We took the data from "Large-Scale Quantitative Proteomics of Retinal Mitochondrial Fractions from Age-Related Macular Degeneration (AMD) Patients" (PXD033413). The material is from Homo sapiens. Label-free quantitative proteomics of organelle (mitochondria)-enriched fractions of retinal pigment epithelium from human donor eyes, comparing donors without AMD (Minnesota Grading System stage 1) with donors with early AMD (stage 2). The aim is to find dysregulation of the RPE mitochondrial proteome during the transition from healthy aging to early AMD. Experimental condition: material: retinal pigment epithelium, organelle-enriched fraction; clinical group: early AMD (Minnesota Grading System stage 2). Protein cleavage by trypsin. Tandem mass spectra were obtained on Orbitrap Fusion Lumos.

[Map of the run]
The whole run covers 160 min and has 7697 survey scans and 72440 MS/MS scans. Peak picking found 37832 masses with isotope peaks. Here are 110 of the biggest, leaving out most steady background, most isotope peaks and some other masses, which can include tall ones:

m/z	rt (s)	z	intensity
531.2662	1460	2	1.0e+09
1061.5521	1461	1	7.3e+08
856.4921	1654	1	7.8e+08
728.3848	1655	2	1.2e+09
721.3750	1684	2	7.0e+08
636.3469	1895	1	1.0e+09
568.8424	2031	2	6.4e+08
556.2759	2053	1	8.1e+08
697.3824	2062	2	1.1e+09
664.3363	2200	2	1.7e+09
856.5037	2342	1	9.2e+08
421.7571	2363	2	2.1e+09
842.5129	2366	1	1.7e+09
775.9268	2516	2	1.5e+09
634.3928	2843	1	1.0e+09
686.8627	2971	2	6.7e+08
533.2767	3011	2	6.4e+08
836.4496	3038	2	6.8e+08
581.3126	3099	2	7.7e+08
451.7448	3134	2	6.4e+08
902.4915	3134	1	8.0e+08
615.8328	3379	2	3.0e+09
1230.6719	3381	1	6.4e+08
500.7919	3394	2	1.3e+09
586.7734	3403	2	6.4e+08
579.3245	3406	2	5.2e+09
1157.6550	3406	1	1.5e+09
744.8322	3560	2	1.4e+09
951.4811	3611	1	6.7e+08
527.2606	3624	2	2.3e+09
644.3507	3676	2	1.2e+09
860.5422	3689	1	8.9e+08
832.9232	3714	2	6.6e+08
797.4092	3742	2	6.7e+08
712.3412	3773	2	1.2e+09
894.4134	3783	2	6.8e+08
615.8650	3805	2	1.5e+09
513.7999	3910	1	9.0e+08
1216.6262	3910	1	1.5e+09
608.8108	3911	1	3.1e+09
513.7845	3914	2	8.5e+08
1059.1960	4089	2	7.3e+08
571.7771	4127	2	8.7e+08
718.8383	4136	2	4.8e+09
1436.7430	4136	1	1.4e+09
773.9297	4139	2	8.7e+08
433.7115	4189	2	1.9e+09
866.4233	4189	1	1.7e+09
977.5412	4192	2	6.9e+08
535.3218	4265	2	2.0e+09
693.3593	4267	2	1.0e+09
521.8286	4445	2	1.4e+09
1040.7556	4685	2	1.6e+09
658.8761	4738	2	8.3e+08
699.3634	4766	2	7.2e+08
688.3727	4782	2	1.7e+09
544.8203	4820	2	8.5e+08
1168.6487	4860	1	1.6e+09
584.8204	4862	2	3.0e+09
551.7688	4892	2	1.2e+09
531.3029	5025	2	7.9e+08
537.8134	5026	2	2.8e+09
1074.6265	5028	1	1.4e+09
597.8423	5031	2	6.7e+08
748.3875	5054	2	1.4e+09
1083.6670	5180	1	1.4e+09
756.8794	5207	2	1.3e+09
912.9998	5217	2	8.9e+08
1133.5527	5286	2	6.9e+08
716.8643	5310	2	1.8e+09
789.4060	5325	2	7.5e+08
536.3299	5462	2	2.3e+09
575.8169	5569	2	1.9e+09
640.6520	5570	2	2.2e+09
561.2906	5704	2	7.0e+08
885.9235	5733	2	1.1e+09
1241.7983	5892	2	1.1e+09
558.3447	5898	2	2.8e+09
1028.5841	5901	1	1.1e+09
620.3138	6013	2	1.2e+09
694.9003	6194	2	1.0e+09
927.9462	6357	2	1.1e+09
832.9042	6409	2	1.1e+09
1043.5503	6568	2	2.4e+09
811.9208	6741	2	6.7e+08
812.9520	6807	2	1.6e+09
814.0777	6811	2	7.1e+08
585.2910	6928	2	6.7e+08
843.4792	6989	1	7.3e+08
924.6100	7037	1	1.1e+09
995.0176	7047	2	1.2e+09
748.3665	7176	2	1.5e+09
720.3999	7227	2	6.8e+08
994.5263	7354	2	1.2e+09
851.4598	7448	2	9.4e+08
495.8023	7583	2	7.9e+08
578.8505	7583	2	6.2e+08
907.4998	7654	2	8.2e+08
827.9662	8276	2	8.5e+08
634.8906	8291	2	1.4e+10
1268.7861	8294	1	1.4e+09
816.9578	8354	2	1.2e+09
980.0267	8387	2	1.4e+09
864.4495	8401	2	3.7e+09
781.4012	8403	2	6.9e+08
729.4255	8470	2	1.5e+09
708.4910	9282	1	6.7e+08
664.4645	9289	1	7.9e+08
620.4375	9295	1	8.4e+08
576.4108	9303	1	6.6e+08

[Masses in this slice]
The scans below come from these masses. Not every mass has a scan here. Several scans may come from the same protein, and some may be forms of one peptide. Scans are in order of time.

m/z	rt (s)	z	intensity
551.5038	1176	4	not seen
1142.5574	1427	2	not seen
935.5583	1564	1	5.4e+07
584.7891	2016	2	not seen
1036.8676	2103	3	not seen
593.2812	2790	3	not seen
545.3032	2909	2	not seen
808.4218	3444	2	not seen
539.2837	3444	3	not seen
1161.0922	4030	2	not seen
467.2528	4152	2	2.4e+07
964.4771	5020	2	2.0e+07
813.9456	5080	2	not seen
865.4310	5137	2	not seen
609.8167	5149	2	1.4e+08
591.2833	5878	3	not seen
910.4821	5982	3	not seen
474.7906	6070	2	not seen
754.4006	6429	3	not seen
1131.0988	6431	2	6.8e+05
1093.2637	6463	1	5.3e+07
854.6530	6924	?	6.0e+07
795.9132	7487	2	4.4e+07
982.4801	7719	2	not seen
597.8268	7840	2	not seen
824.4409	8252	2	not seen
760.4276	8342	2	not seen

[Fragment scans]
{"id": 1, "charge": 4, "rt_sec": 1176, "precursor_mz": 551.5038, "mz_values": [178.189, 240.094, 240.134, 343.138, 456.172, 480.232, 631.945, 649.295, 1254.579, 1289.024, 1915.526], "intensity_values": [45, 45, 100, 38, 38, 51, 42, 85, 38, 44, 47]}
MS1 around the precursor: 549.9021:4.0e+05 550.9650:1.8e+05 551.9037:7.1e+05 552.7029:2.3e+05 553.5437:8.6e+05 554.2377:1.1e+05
Peptide candidates: {"KGQYDGQEAQNDAM(ox)ILYDK": "weak, 60%"}
Source protein: A-kinase anchor protein 10, mitochondrial (AKAP10, O43572), if the peptide is right
Assigned peaks: 649.295 (b6+)

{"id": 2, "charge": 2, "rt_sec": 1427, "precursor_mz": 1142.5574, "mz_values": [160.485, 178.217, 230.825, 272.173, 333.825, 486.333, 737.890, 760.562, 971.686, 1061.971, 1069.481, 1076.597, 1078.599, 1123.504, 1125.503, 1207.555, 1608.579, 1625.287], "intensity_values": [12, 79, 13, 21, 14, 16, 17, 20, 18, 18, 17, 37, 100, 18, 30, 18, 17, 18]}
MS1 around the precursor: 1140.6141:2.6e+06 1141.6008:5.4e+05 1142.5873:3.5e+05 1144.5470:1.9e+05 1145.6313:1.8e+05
Peptide candidates: {"GYFPRFEEPAPLSYDSRPR": "weak, 55%"}
Source protein: Tight junction protein 1 (TJP1, Q07157), if the peptide is right
Assigned peaks: 272.173 (y2+) | 1123.504 (b9+)

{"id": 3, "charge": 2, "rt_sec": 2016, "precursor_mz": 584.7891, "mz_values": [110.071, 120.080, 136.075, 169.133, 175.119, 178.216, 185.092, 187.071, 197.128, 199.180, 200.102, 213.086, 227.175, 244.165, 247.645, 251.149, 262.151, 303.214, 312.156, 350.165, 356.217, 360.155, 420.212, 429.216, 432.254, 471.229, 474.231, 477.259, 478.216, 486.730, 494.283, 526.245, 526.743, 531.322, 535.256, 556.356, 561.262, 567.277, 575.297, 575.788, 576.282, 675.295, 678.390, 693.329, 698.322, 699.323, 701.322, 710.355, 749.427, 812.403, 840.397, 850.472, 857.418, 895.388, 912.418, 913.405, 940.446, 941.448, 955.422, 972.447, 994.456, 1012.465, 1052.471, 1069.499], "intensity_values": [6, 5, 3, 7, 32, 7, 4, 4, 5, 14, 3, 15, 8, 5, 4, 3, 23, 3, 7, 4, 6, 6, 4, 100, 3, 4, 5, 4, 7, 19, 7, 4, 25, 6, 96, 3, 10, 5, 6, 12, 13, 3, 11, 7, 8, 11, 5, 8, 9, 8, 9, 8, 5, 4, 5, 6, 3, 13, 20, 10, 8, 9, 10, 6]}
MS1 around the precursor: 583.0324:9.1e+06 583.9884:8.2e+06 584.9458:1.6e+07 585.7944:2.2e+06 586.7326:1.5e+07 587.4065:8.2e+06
Peptide candidates: {"VPDFSEYRR": "very strong, 99%"}
Source protein: Cytochrome b-c1 complex subunit Rieske, mitochondrial (UQCRFS1, P47985) (or a close relative)
Assigned peaks: 120.080 (immonium F) | 136.075 (immonium Y) | 169.133 (a2+) | 175.119 (y1+) | 185.092 (PD-CO internal) | 197.128 (b2+) | 213.086 (PD internal) | 312.156 (b3+) | 360.155 (PDF internal) | 420.212 (y6-H2O++) | 429.216 (y6++) | 477.259 (y3-NH3+) | 478.216 (y7-NH3++) | 486.730 (y7++) | 494.283 (y3+) | 526.245 (y8-H2O++) | 526.743 (y8-NH3++) | 535.256 (y8++) | 575.788 (precursor-H2O++) | 576.282 (precursor-NH3++) | 675.295 (b6+) | 693.329 (y5-NH3+) | 710.355 (y5+) | 840.397 (y6-NH3+) | 857.418 (y6+) | 955.422 (y7-NH3+) | 972.447 (y7+) | 994.456 (b8+) | 1052.471 (y8-NH3+) | 1069.499 (y8+)

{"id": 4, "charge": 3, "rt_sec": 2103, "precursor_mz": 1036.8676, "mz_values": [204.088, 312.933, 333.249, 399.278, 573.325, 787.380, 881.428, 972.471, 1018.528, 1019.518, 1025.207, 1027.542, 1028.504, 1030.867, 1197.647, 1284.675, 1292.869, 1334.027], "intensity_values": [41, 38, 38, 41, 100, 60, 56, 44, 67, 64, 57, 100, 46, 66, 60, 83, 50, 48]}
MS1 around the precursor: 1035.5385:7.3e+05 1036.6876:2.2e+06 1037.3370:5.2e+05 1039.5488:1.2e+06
Peptide candidates: {"EKDLAVHQTGHNSGVIHSGIYYKPESLK with an M+1 precursor": "weak, 60%"}
Source protein: L-2-hydroxyglutarate dehydrogenase, mitochondrial (L2HGDH, Q9H9P8), if the peptide is right
Assigned peaks: 573.325 (y5+) | 787.380 (b15++) | 1027.542 (y8+) | 1030.867 (precursor-NH3+++) | 1197.647 (y10+) | 1284.675 (y11+)

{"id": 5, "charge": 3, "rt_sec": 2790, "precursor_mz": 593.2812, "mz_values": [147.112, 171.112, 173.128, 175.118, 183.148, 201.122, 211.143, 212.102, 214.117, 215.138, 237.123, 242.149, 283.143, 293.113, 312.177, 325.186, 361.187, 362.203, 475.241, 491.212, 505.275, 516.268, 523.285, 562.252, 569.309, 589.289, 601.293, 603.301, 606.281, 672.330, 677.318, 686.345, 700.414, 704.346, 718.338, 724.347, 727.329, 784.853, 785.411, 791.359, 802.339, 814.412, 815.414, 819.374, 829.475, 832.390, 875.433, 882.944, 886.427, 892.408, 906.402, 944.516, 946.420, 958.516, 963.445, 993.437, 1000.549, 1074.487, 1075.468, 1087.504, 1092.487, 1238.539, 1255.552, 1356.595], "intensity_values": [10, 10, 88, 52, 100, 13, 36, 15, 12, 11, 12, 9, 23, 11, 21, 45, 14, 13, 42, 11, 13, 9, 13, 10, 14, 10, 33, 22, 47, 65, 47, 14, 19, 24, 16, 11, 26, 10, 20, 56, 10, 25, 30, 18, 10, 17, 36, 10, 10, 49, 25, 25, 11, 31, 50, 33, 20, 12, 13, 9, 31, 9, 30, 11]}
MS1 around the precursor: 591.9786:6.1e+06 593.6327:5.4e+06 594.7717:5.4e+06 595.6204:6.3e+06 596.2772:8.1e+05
Peptide candidates: {"PINPTYEATNAMYHR": "very strong, 99%"}
Source protein: Proline dehydrogenase 1, mitochondrial (PRODH, O43272)
Assigned peaks: 175.118 (y1+) | 183.148 (a2+) | 211.143 (b2+) | 212.102 (NP internal) | 293.113 (YE internal) | 312.177 (y2+) | 325.186 (b3+) | 475.241 (y3+) | 491.212 (PTYE internal) | 505.275 (b5-H2O+) | 523.285 (b5+) | 562.252 (PTYEA internal) | 606.281 (y4+) | 677.318 (y5+) | 686.345 (b6+) | 727.329 (y12++) | 791.359 (y6+) | 886.427 (b8+) | 892.408 (y7+) | 946.420 (y8-NH3+) | 963.445 (y8+) | 1075.468 (y9-NH3+) | 1092.487 (y9+) | 1255.552 (y10+) | 1356.595 (y11+)

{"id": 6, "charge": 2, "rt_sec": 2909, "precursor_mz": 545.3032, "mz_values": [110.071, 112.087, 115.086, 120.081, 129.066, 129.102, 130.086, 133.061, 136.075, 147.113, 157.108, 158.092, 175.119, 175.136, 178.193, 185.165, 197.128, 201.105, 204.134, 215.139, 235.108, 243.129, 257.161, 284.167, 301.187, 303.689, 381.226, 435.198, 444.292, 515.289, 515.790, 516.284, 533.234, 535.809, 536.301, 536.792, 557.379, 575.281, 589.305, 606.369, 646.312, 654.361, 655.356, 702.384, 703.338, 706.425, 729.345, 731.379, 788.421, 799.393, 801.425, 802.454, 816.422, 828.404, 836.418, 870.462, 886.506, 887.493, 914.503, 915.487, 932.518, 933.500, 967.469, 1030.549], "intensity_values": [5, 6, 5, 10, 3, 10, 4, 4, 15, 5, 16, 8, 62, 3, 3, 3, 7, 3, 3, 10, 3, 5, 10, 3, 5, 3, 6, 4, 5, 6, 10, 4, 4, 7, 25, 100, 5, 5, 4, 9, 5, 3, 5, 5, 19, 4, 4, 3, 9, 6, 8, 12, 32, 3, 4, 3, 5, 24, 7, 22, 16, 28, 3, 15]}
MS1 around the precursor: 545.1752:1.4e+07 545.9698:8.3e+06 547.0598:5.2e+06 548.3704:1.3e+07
Peptide candidates: {"RMNMIGLVR": "very strong, 99%"}
Source protein: Transmembrane protein 135 (TMEM135, Q86UB9)
Assigned peaks: 112.087 (immonium R-NH3) | 157.108 (y1-H2O+) | 158.092 (y1-NH3+) | 175.119 (y1+) | 257.161 (y2-NH3+) | 444.292 (y4+) | 533.234 (b4+) | 536.301 (precursor-H2O++) | 536.792 (precursor-NH3++) | 557.379 (y5+) | 646.312 (b5+) | 703.338 (b6+) | 788.421 (a7+) | 799.393 (b7-NH3+) | 802.454 (y7+) | 816.422 (b7+) | 887.493 (a8+) | 915.487 (b8+) | 933.500 (y8+)

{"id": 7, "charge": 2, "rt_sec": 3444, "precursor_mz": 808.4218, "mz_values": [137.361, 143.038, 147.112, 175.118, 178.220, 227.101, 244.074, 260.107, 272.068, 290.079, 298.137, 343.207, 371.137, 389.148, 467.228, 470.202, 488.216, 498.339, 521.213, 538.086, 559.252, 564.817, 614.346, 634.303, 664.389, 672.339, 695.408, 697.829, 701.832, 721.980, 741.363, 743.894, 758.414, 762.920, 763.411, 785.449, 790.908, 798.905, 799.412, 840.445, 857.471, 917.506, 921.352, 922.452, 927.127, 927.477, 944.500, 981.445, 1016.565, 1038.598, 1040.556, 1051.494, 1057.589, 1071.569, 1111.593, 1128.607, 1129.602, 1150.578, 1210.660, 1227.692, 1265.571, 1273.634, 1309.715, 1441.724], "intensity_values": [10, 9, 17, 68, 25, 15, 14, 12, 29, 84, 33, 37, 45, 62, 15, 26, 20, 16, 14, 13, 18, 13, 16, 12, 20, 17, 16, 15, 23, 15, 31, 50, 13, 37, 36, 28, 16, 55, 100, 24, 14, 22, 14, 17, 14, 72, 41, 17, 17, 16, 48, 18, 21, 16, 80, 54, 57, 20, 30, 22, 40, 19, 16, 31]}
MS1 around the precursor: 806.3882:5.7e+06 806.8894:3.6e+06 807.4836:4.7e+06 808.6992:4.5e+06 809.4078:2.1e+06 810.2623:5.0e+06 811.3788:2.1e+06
Peptide candidates: {"EC(cam)VVALSVVC(cam)RPAR": "very strong, 99%"}
Source protein: Lysophosphatidylcholine acyltransferase 1 (LPCAT1, Q8NF37)
Assigned peaks: 175.118 (y1+) | 260.107 (C(cam)V internal) | 272.068 (b2-H2O+) | 290.079 (b2+) | 343.207 (y3+) | 371.137 (b3-H2O+) | 389.148 (b3+) | 470.202 (b4-H2O+) | 488.216 (b4+) | 559.252 (b5+) | 564.817 (y10++) | 614.346 (y11++) | 672.339 (b6+) | 741.363 (b7-H2O+) | 743.894 (y13++) | 799.412 (precursor-H2O++) | 857.471 (y7+) | 927.477 (y8-NH3+) | 944.500 (y8+) | 1040.556 (y9-NH3+) | 1057.589 (y9+) | 1111.593 (y10-NH3+) | 1210.660 (y11-NH3+) | 1227.692 (y11+) | 1273.634 (b11+) | 1441.724 (b13+)

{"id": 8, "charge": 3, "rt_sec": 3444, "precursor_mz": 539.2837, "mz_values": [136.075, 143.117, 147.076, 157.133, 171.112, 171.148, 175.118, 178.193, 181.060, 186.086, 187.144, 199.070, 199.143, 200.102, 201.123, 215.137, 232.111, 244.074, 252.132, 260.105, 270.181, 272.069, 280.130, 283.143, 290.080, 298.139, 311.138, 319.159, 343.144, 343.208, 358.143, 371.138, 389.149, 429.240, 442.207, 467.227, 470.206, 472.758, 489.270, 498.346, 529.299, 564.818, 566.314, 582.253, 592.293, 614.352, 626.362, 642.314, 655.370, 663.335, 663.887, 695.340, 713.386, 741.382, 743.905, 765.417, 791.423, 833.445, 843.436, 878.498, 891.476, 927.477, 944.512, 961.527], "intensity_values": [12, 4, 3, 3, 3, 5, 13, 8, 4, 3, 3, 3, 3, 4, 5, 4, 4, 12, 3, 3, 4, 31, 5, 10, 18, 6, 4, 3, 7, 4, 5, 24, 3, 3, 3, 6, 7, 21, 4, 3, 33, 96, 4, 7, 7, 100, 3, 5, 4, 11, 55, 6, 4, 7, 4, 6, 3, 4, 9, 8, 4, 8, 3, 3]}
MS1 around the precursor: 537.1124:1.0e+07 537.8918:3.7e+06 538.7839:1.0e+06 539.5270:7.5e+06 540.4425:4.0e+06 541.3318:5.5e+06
Same neutral mass as scan 7, at another charge and at about the same time. Shared peaks include scan 7's b2+, b3+, y1+, y3+, y8+, y10++, y11++ and y13++.
Peptide candidates: {"EC(cam)VVALSVVC(cam)RPAR": "very strong, 99%"}
Source protein: Lysophosphatidylcholine acyltransferase 1 (LPCAT1, Q8NF37)
Assigned peaks: 143.117 (VA-CO internal) | 171.112 (VA internal) | 171.148 (VV-CO internal) | 175.118 (y1+) | 199.143 (VV internal) | 201.123 (LS internal) | 232.111 (C(cam)V-CO internal) | 260.105 (C(cam)V internal) | 270.181 (VVA internal) | 272.069 (b2-H2O+) | 290.080 (b2+) | 343.208 (y3+) | 371.138 (b3-H2O+) | 389.149 (b3+) | 429.240 (y7++) | 470.206 (b4-H2O+) | 472.758 (y8++) | 529.299 (y9++) | 564.818 (y10++) | 614.352 (y11++) | 642.314 (y5-NH3+) | 655.370 (y12-NH3++) | 663.887 (y12++) | 741.382 (y6-NH3+) | 743.905 (y13++) | 927.477 (y8-NH3+) | 944.512 (y8+)

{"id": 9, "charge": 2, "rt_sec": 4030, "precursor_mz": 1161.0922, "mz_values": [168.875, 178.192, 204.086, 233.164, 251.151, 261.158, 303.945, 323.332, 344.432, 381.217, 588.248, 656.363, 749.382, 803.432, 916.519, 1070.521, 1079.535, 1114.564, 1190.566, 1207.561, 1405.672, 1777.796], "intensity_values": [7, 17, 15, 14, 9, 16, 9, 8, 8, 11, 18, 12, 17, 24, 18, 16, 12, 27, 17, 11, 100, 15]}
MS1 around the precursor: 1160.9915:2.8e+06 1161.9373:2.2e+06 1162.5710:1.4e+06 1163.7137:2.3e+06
Peptide candidates: {"FIVGKEEIPTHSFSPEAAYAK": "strong, 90%"}
Source protein: Transmembrane protein 135 (TMEM135, Q86UB9)
Assigned peaks: 233.164 (a2+) | 261.158 (b2+) | 381.217 (y3+) | 749.382 (y7+) | 803.432 (b7+) | 916.519 (b8+) | 1070.521 (y10+) | 1079.535 (b20-NH3++) | 1190.566 (y11-NH3+) | 1207.561 (y11+) | 1405.672 (y13+)

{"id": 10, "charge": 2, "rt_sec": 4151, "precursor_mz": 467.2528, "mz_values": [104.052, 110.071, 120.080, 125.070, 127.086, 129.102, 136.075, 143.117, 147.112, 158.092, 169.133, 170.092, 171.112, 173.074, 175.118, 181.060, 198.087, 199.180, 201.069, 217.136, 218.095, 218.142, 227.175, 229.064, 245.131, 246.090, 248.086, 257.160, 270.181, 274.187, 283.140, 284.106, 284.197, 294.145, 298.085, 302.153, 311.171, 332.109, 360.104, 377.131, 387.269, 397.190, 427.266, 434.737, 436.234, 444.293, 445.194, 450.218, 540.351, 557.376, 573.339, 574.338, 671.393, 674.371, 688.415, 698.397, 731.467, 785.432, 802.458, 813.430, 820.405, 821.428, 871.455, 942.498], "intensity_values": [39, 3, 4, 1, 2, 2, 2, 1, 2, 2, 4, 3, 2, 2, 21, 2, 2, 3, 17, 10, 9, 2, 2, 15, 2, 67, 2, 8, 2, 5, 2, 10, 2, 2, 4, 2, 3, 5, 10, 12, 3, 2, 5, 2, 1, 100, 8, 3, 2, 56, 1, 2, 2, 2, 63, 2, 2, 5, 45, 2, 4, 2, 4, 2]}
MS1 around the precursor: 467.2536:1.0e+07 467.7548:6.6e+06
Relative to scan 6, this peptide measures about 156.10 Da lighter. Recurring here: scan 6's y1+, y4+, y5+ and y7+. Moved by the same mass: that scan's b4+ to 377.131 (b3+ here).
Peptide candidates: {"MNMIGLVR": "very strong, 99%"}
Source protein: Transmembrane protein 135 (TMEM135, Q86UB9)
Assigned peaks: 104.052 (immonium M) | 143.117 (IG-CO internal) | 158.092 (y1-NH3+) | 171.112 (IG internal) | 175.118 (y1+) | 217.136 (MI-CO internal) | 218.095 (a2+) | 218.142 (MI-CO internal M+1) | 229.064 (b2-NH3+) | 245.131 (MI internal) | 246.090 (b2+) | 257.160 (y2-NH3+) | 270.181 (GLV internal) | 274.187 (y2+) | 284.197 (IGL internal) | 302.153 (MIG internal) | 360.104 (b3-NH3+) | 377.131 (b3+) | 387.269 (y3+) | 427.266 (y4-NH3+) | 444.293 (y4+) | 540.351 (y5-NH3+) | 557.376 (y5+) | 671.393 (y6-NH3+) | 688.415 (y6+) | 785.432 (y7-NH3+) | 802.458 (y7+)

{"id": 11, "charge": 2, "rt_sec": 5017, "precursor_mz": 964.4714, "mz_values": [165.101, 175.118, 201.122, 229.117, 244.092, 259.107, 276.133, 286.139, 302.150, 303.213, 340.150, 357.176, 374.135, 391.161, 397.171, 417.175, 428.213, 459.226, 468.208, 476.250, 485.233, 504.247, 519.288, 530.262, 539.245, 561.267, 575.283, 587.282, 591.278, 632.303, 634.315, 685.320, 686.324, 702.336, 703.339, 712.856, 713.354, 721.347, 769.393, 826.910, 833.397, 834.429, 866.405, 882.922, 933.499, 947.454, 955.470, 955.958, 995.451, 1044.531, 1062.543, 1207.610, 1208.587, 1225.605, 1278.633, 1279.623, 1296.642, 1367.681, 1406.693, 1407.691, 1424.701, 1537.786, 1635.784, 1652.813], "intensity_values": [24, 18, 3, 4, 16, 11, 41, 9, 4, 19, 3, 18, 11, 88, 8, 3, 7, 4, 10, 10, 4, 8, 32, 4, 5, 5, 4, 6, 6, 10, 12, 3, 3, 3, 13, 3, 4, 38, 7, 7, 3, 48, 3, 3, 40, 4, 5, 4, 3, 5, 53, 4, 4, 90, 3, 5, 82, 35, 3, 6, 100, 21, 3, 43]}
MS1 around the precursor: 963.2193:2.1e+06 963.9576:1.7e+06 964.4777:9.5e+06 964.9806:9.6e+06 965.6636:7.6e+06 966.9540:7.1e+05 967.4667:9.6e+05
Peptide candidates: {"FQDLGAAYEVLSDSEKR": "very strong, 99%"}
Source protein: DnaJ homolog subfamily B member 11 (DNAJB11, Q9UBS4)
Assigned peaks: 175.118 (y1+) | 201.122 (LS internal) | 229.117 (DL internal) | 244.092 (QD internal) | 259.107 (b2-NH3+) | 276.133 (b2+) | 286.139 (DLG internal) | 303.213 (y2+) | 357.176 (QDL internal) | 374.135 (b3-NH3+) | 391.161 (b3+) | 476.250 (a4+) | 504.247 (b4+) | 519.288 (y4+) | 561.267 (b5+) | 632.303 (b6+) | 634.315 (y5+) | 703.339 (b7+) | 712.856 (y13++) | 713.354 (y13++ M+1) | 721.347 (y6+) | 769.393 (y14++) | 826.910 (y15++) | 834.429 (y7+) | 866.405 (b8+) | 933.499 (y8+) | 955.470 (precursor-H2O++) | 955.958 (precursor-NH3++) | 995.451 (b9+) | 1044.531 (y9-H2O+) | 1062.543 (y9+) | 1208.587 (y10-NH3+) | 1225.605 (y10+) | 1278.633 (y11-H2O+) | 1279.623 (y11-NH3+) | 1296.642 (y11+) | 1367.681 (y12+) | 1406.693 (y13-H2O+) | 1424.701 (y13+) | 1537.786 (y14+) | 1635.784 (y15-NH3+) | 1652.813 (y15+)

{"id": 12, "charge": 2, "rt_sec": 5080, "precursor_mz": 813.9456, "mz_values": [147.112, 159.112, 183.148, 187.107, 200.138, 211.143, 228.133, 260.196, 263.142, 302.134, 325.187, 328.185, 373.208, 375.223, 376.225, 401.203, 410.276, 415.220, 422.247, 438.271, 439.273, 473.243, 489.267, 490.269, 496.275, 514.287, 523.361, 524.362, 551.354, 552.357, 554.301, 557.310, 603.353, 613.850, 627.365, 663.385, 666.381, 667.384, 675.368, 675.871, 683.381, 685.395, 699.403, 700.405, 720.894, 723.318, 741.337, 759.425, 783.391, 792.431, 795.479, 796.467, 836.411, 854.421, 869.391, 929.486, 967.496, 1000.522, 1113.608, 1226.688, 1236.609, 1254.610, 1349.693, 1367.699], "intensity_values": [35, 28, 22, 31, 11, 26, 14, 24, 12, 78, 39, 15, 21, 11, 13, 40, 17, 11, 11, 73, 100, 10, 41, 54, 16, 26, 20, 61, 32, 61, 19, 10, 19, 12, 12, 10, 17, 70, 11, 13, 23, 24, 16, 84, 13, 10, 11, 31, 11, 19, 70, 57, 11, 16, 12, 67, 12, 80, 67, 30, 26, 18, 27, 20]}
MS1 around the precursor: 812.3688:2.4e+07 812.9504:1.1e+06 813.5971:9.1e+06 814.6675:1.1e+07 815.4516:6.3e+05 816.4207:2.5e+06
Peptide candidates: {"SVDVLLAHC(cam)TASLIK": "very strong, 99%"}
Source protein: Anion exchange transporter (SLC26A7, Q8TE54)
Assigned peaks: 147.112 (y1+) | 159.112 (a2+) | 187.107 (b2+) | 260.196 (y2+) | 302.134 (b3+) | 328.185 (DVL internal) | 373.208 (a4+) | 401.203 (b4+) | 496.275 (b5-H2O+) | 514.287 (b5+) | 557.310 (y10++) | 613.850 (y11++) | 627.365 (b6+) | 663.385 (y12++) | 720.894 (y13++) | 792.431 (y7+) | 929.486 (y8+) | 1000.522 (y9+) | 1113.608 (y10+) | 1226.688 (y11+) | 1236.609 (b12-H2O+) | 1254.610 (b12+) | 1349.693 (b13-H2O+) | 1367.699 (b13+)

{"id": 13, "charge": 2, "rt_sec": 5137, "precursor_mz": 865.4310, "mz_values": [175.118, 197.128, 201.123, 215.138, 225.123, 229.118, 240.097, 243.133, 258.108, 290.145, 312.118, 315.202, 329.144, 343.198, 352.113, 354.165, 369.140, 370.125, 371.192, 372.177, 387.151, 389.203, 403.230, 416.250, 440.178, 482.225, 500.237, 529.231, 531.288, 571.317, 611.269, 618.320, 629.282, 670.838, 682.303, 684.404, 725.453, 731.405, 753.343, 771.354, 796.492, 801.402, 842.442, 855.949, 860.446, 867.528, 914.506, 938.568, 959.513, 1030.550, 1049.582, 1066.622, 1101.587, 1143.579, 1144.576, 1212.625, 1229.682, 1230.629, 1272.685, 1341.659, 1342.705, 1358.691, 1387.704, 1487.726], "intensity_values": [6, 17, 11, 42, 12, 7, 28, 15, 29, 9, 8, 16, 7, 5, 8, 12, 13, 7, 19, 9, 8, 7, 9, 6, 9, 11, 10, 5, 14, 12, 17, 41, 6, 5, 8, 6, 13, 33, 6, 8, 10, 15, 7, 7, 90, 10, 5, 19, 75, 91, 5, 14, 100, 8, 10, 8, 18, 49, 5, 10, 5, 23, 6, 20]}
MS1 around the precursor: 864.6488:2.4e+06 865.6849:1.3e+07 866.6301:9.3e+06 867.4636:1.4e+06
Peptide candidates: {"EIEQEAAVELSQLRD": "very strong, 99%"}
Source protein: Cytochrome b-c1 complex subunit Rieske, mitochondrial (UQCRFS1, P47985)
Assigned peaks: 201.123 (LS internal) | 215.138 (a2+) | 225.123 (b2-H2O+) | 229.118 (VE internal) | 240.097 (EQ-H2O internal) | 243.133 (b2+) | 258.108 (EQ internal) | 290.145 (y2+) | 329.144 (QEA internal) | 354.165 (b3-H2O+) | 369.140 (EQE-H2O internal) | 371.192 (IEQ internal) | 372.177 (b3+) | 387.151 (EQE internal) | 403.230 (y3+) | 482.225 (b4-H2O+) | 500.237 (b4+) | 531.288 (y4+) | 611.269 (b5-H2O+) | 618.320 (y5+) | 629.282 (b5+) | 670.838 (y12-H2O++) | 682.303 (b6-H2O+) | 731.405 (y6+) | 753.343 (b7-H2O+) | 771.354 (b7+) | 842.442 (y7-H2O+) | 860.446 (y7+) | 959.513 (y8+) | 1030.550 (y9+) | 1101.587 (y10+) | 1212.625 (y11-H2O+) | 1230.629 (y11+) | 1341.659 (y12-NH3+) | 1358.691 (y12+) | 1487.726 (y13+)

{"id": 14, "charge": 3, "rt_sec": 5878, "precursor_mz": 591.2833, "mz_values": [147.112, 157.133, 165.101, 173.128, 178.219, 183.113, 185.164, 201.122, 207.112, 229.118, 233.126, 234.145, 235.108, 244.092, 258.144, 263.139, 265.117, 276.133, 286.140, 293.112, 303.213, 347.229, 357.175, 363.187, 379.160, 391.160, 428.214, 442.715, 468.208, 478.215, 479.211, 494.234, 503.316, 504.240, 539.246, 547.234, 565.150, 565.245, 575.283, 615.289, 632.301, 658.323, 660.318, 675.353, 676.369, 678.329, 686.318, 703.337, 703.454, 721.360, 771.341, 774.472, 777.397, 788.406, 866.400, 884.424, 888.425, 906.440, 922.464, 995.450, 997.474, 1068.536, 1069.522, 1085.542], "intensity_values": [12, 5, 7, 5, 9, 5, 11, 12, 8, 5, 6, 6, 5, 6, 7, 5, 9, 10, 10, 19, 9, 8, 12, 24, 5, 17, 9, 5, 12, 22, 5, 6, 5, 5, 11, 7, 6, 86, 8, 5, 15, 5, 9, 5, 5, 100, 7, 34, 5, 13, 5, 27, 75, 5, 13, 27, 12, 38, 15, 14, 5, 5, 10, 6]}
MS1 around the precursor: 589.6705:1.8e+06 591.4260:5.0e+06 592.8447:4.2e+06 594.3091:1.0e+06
Relative to scan 11, the neutral mass is about 156.10 Da lighter. Shared peaks include scan 11's b2+, b3+, b4+, b6+, b7+, b8+ and b9+. Shifted by that mass: scan 11's y2+ to 147.112 (y1+ here), y4+ to 363.187 (y3+ here), y5+ to 478.215 (y4+ here), y6+ to 565.245 (y5+ here), y7+ to 678.329 (y6+ here).
Peptide candidates: {"FQDLGAAYEVLSDSEK": "very strong, 99%"}
Source protein: DnaJ homolog subfamily B member 11 (DNAJB11, Q9UBS4)
Assigned peaks: 147.112 (y1+) | 173.128 (LS-CO internal) | 183.113 (LS-H2O internal) | 201.122 (LS internal) | 207.112 (AY-CO internal) | 229.118 (DL internal) | 235.108 (AY internal) | 244.092 (QD internal) | 258.144 (y2-H2O+) | 265.117 (YE-CO internal) | 276.133 (b2+) | 286.140 (DLG internal) | 293.112 (YE internal) | 357.175 (QDL internal) | 363.187 (y3+) | 391.160 (b3+) | 478.215 (y4+) | 504.240 (b4+) | 547.234 (y5-H2O+) | 565.245 (y5+) | 632.301 (b6+) | 660.318 (y6-H2O+) | 678.329 (y6+) | 686.318 (b7-NH3+) | 703.337 (b7+) | 777.397 (y7+) | 866.400 (b8+) | 888.425 (y8-H2O+) | 906.440 (y8+) | 995.450 (b9+)
Likely co-fragmented peptide: LAGHDINYLALSGVLSK/3 at m/z 591.00, with 234.145 (y2+) | 347.229 (y3+) | 494.234 (b5+) | 503.316 (y5+) | 721.360 (b7+) | 774.472 (y8+) | 884.424 (b8+)

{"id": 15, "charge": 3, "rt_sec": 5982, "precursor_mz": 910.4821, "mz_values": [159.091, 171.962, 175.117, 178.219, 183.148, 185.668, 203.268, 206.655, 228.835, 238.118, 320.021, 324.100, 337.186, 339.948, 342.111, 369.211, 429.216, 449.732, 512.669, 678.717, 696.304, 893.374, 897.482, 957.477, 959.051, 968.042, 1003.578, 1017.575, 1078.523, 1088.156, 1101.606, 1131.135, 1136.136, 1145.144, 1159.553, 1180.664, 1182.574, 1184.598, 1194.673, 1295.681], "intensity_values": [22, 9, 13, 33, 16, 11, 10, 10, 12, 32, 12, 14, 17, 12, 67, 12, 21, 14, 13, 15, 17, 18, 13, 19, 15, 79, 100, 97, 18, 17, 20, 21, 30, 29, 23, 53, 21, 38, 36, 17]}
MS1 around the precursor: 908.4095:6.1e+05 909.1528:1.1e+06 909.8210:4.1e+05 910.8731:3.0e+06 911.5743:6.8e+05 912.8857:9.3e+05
Peptide candidates: {"ESLSGQAVRRPLVASVGLNVPASVC(cam)Y": "weak, 60%"}
Source protein: Cytochrome b-c1 complex subunit Rieske, mitochondrial (UQCRFS1, P47985) (or a close relative), if the peptide is right
Assigned peaks: 324.100 (y2-H2O+) | 342.111 (y2+) | 696.304 (y6+) | 968.042 (b19++) | 1017.575 (b20++) | 1136.136 (b23-H2O++) | 1145.144 (b23++) | 1194.673 (b24++)

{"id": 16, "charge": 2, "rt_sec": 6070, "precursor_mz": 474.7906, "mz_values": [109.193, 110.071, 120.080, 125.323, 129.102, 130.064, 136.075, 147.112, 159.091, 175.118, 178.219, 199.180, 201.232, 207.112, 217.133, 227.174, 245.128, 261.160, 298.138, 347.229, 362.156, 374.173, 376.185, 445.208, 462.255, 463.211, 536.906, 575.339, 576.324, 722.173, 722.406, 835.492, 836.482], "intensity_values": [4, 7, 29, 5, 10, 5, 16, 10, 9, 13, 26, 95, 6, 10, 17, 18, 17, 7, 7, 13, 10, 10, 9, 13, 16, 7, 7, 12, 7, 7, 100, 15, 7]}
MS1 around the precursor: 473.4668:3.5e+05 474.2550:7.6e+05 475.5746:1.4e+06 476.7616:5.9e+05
Peptide candidates: {"LIFLDSIK": "very strong, 99%"}
Source protein: A-kinase anchor protein 9 (AKAP9, Q99996)
Assigned peaks: 120.080 (immonium F) | 129.102 (y1-H2O+) | 147.112 (y1+) | 199.180 (a2+) | 227.174 (b2+) | 261.160 (IF internal) | 347.229 (y3+) | 376.185 (FLD internal) | 462.255 (y4+) | 575.339 (y5+) | 722.406 (y6+) | 835.492 (y7+)

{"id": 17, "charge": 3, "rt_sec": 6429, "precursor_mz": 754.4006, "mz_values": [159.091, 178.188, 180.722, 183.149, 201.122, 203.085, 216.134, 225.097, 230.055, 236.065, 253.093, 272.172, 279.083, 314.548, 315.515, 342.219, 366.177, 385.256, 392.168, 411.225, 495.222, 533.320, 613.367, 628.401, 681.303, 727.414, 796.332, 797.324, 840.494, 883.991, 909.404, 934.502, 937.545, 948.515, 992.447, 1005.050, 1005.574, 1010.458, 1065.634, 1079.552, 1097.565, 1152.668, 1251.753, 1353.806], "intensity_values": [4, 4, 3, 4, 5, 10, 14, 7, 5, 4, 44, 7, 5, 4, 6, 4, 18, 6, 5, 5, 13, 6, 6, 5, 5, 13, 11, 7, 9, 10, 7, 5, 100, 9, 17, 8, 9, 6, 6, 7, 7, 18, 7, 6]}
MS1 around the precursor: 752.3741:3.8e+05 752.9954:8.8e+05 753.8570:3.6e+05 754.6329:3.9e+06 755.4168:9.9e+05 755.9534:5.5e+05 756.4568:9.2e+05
Peptide candidates: {"DHLEWDLTVSKPLNVELPR": "very strong, 99%"}
Source protein: Protein-serine O-palmitoleoyltransferase porcupine (PORCN, Q9H237)
Assigned peaks: 159.091 (immonium W) | 201.122 (TV internal) | 216.134 (SK internal) | 225.097 (a2+) | 253.093 (b2+) | 272.172 (y2+) | 366.177 (b3+) | 385.256 (y3+) | 495.222 (b4+) | 533.320 (y9++) | 613.367 (y5+) | 681.303 (b5+) | 727.414 (y6+) | 796.332 (b6+) | 840.494 (y7+) | 883.991 (y15++) | 909.404 (b7+) | 937.545 (y8+) | 948.515 (y16++) | 992.447 (b8-H2O+) | 1005.050 (y17++) | 1010.458 (b8+) | 1065.634 (y9+) | 1152.668 (y10+) | 1251.753 (y11+)

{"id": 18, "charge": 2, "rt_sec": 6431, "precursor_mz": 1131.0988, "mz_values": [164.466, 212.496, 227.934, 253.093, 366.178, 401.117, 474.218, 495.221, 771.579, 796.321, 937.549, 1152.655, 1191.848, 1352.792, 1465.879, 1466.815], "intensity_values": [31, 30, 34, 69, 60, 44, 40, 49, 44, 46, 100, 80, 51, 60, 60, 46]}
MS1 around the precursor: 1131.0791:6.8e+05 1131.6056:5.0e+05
Same neutral mass as scan 17, at another charge and at about the same time. Recurring here: scan 17's b2+, b3+, b4+, b6+ and y8+.
Peptide candidates: {"DHLEWDLTVSKPLNVELPR": "strong, 90%"}
Source protein: Protein-serine O-palmitoleoyltransferase porcupine (PORCN, Q9H237)
Assigned peaks: 253.093 (b2+) | 366.178 (b3+) | 495.221 (b4+) | 796.321 (b6+) | 937.549 (y8+) | 1352.792 (y12+) | 1465.879 (y13+)

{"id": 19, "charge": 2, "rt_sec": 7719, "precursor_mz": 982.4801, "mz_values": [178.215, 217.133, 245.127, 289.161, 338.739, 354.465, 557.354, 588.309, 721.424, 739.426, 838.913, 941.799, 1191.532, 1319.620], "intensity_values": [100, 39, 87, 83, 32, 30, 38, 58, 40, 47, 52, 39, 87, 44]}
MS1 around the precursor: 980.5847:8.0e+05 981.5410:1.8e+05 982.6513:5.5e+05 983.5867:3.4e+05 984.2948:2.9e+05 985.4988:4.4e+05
Peptide candidates: {"WTPFIKDIMEDAIDNR": "strong, 90%"}
Source protein: Syntaxin-binding protein 3 (STXBP3, O00186)
Assigned peaks: 217.133 (PF-CO internal) | 245.127 (PF internal) | 289.161 (y2+) | 588.309 (y5+) | 838.913 (y14++) | 1191.532 (y10+) | 1319.620 (y11+)

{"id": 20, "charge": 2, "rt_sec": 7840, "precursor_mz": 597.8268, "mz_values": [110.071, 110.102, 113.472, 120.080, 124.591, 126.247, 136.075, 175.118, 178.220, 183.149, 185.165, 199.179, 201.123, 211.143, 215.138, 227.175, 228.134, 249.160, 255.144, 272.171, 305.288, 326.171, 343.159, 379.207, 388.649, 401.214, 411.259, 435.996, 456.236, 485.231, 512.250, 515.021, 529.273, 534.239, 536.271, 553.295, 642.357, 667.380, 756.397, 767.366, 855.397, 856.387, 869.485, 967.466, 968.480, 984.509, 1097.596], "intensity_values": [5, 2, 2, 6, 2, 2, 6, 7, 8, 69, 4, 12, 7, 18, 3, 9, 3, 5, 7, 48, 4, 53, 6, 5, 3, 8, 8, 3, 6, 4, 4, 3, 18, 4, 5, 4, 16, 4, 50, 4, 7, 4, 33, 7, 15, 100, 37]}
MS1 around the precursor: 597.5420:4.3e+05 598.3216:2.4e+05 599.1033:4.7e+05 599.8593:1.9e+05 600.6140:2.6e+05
Peptide candidates: {"PLDINIQEPR": "very strong, 99%"}
Source protein: Sideroflexin-3 (SFXN3, Q9BWM7)
Assigned peaks: 175.118 (y1+) | 183.149 (a2+) | 211.143 (b2+) | 228.134 (IN internal) | 255.144 (y2-NH3+) | 272.171 (y2+) | 326.171 (b3+) | 343.159 (DIN internal) | 401.214 (y3+) | 485.231 (NIQE internal) | 512.250 (y4-NH3+) | 529.273 (y4+) | 536.271 (b5-NH3+) | 553.295 (b5+) | 642.357 (y5+) | 756.397 (y6+) | 869.485 (y7+) | 984.509 (y8+) | 1097.596 (y9+)

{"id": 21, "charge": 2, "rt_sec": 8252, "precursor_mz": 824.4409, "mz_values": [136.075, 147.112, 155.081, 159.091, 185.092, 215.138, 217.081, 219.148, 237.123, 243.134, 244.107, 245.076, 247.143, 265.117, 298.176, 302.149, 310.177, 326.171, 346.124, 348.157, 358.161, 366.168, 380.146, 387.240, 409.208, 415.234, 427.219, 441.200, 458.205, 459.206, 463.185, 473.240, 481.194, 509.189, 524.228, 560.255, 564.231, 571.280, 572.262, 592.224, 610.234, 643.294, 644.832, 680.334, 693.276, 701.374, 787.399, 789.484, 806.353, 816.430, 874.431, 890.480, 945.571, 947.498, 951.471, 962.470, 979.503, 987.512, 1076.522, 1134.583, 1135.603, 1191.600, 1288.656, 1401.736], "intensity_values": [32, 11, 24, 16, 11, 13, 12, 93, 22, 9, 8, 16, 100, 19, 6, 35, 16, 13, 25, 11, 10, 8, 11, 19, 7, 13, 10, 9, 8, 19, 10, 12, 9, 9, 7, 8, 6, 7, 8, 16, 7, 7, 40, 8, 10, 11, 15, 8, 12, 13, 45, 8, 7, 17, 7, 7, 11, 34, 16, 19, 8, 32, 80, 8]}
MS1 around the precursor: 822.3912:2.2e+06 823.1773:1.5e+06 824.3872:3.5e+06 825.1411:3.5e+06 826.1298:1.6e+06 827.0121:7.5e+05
Peptide candidates: {"VFLPGFLSSNLYYK": "very strong, 99%"}
Source protein: A-kinase anchor protein 10, mitochondrial (AKAP10, O43572)
Assigned peaks: 136.075 (immonium Y) | 147.112 (y1+) | 155.081 (PG internal) | 219.148 (a2+) | 247.143 (b2+) | 302.149 (PGF internal) | 310.177 (y2+) | 415.234 (FLPG internal) | 473.240 (y3+) | 644.832 (y11++) | 701.374 (y12++) | 787.399 (y6+) | 874.431 (y7+) | 987.512 (y8+) | 1134.583 (y9+) | 1191.600 (y10+) | 1288.656 (y11+) | 1401.736 (y12+)

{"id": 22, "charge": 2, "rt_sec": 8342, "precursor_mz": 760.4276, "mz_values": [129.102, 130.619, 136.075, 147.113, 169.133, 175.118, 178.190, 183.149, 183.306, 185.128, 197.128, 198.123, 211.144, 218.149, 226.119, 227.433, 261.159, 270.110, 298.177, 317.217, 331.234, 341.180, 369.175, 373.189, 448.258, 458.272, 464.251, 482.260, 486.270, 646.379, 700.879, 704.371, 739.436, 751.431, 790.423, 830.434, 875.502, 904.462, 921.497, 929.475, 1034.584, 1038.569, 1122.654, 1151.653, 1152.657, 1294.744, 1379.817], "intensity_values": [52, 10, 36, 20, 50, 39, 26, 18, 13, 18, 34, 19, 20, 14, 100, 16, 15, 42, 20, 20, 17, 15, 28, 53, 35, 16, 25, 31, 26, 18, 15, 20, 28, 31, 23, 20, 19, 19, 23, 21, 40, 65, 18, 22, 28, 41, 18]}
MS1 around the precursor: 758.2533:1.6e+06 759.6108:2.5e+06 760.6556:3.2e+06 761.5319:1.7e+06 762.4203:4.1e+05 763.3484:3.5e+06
Peptide candidates: {"PQFLLQFSEVLAK": "very strong, 99%"}
Source protein: Proline dehydrogenase 1, mitochondrial (PRODH, O43272)
Assigned peaks: 129.102 (y1-H2O+) | 147.113 (y1+) | 198.123 (a2+) | 218.149 (y2+) | 226.119 (b2+) | 331.234 (y3+) | 373.189 (b3+) | 486.270 (b4+) | 646.379 (y6+) | 751.431 (precursor-H2O++) | 904.462 (y8-NH3+) | 921.497 (y8+) | 1034.584 (y9+) | 1294.744 (y11+)

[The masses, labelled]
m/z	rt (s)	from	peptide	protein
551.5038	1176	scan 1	KGQYDGQEAQNDAM(ox)ILYDK (uncertain)	AKAP10, if the peptide is right
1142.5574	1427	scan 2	GYFPRFEEPAPLSYDSRPR (uncertain)	TJP1, if the peptide is right
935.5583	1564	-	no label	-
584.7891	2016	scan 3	VPDFSEYRR	UQCRFS1 (or a close relative)
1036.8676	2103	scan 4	EKDLAVHQTGHNSGVIHSGIYYKPESLK with an M+1 precursor (uncertain)	L2HGDH, if the peptide is right
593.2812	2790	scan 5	PINPTYEATNAMYHR	PRODH
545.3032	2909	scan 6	RMNMIGLVR	TMEM135
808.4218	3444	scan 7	EC(cam)VVALSVVC(cam)RPAR	LPCAT1
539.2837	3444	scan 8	EC(cam)VVALSVVC(cam)RPAR	LPCAT1
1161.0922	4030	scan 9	FIVGKEEIPTHSFSPEAAYAK	TMEM135
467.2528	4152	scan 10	MNMIGLVR	TMEM135
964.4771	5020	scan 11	FQDLGAAYEVLSDSEKR	DNAJB11
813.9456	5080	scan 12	SVDVLLAHC(cam)TASLIK	SLC26A7
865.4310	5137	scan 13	EIEQEAAVELSQLRD	UQCRFS1
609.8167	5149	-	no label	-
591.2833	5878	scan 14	FQDLGAAYEVLSDSEK	DNAJB11
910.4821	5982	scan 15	ESLSGQAVRRPLVASVGLNVPASVC(cam)Y (uncertain)	UQCRFS1 (or a close relative), if the peptide is right
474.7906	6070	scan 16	LIFLDSIK	AKAP9
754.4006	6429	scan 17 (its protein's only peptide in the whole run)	DHLEWDLTVSKPLNVELPR	PORCN (rests on one peptide)
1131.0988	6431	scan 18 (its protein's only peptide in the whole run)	DHLEWDLTVSKPLNVELPR	PORCN (rests on one peptide)
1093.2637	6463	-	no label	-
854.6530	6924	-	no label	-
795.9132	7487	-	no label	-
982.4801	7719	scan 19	WTPFIKDIMEDAIDNR	STXBP3
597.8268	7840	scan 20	PLDINIQEPR	SFXN3
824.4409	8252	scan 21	VFLPGFLSSNLYYK	AKAP10
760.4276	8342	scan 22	PQFLLQFSEVLAK	PRODH

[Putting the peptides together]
- Scans 3 and 13: 2 peptides of Cytochrome b-c1 complex subunit Rieske, mitochondrial (UQCRFS1, P47985). These scans cover residues 85-93 and 183-197 of its 274 residues. 1 of the peptides could also come from a close relative. Scan 15 may belong here too.
- Scans 5 and 22: 2 peptides of Proline dehydrogenase 1, mitochondrial (PRODH, O43272). These scans cover residues 241-253 and 462-476 of its 600 residues.
- Scans 6, 9 and 10: 3 peptides of Transmembrane protein 135 (TMEM135, Q86UB9). These scans cover residues 185-205 and 219-227 of its 458 residues.
- Scans 11 and 14: 2 peptides of DnaJ homolog subfamily B member 11 (DNAJB11, Q9UBS4). These scans cover residues 67-83 of its 358 residues.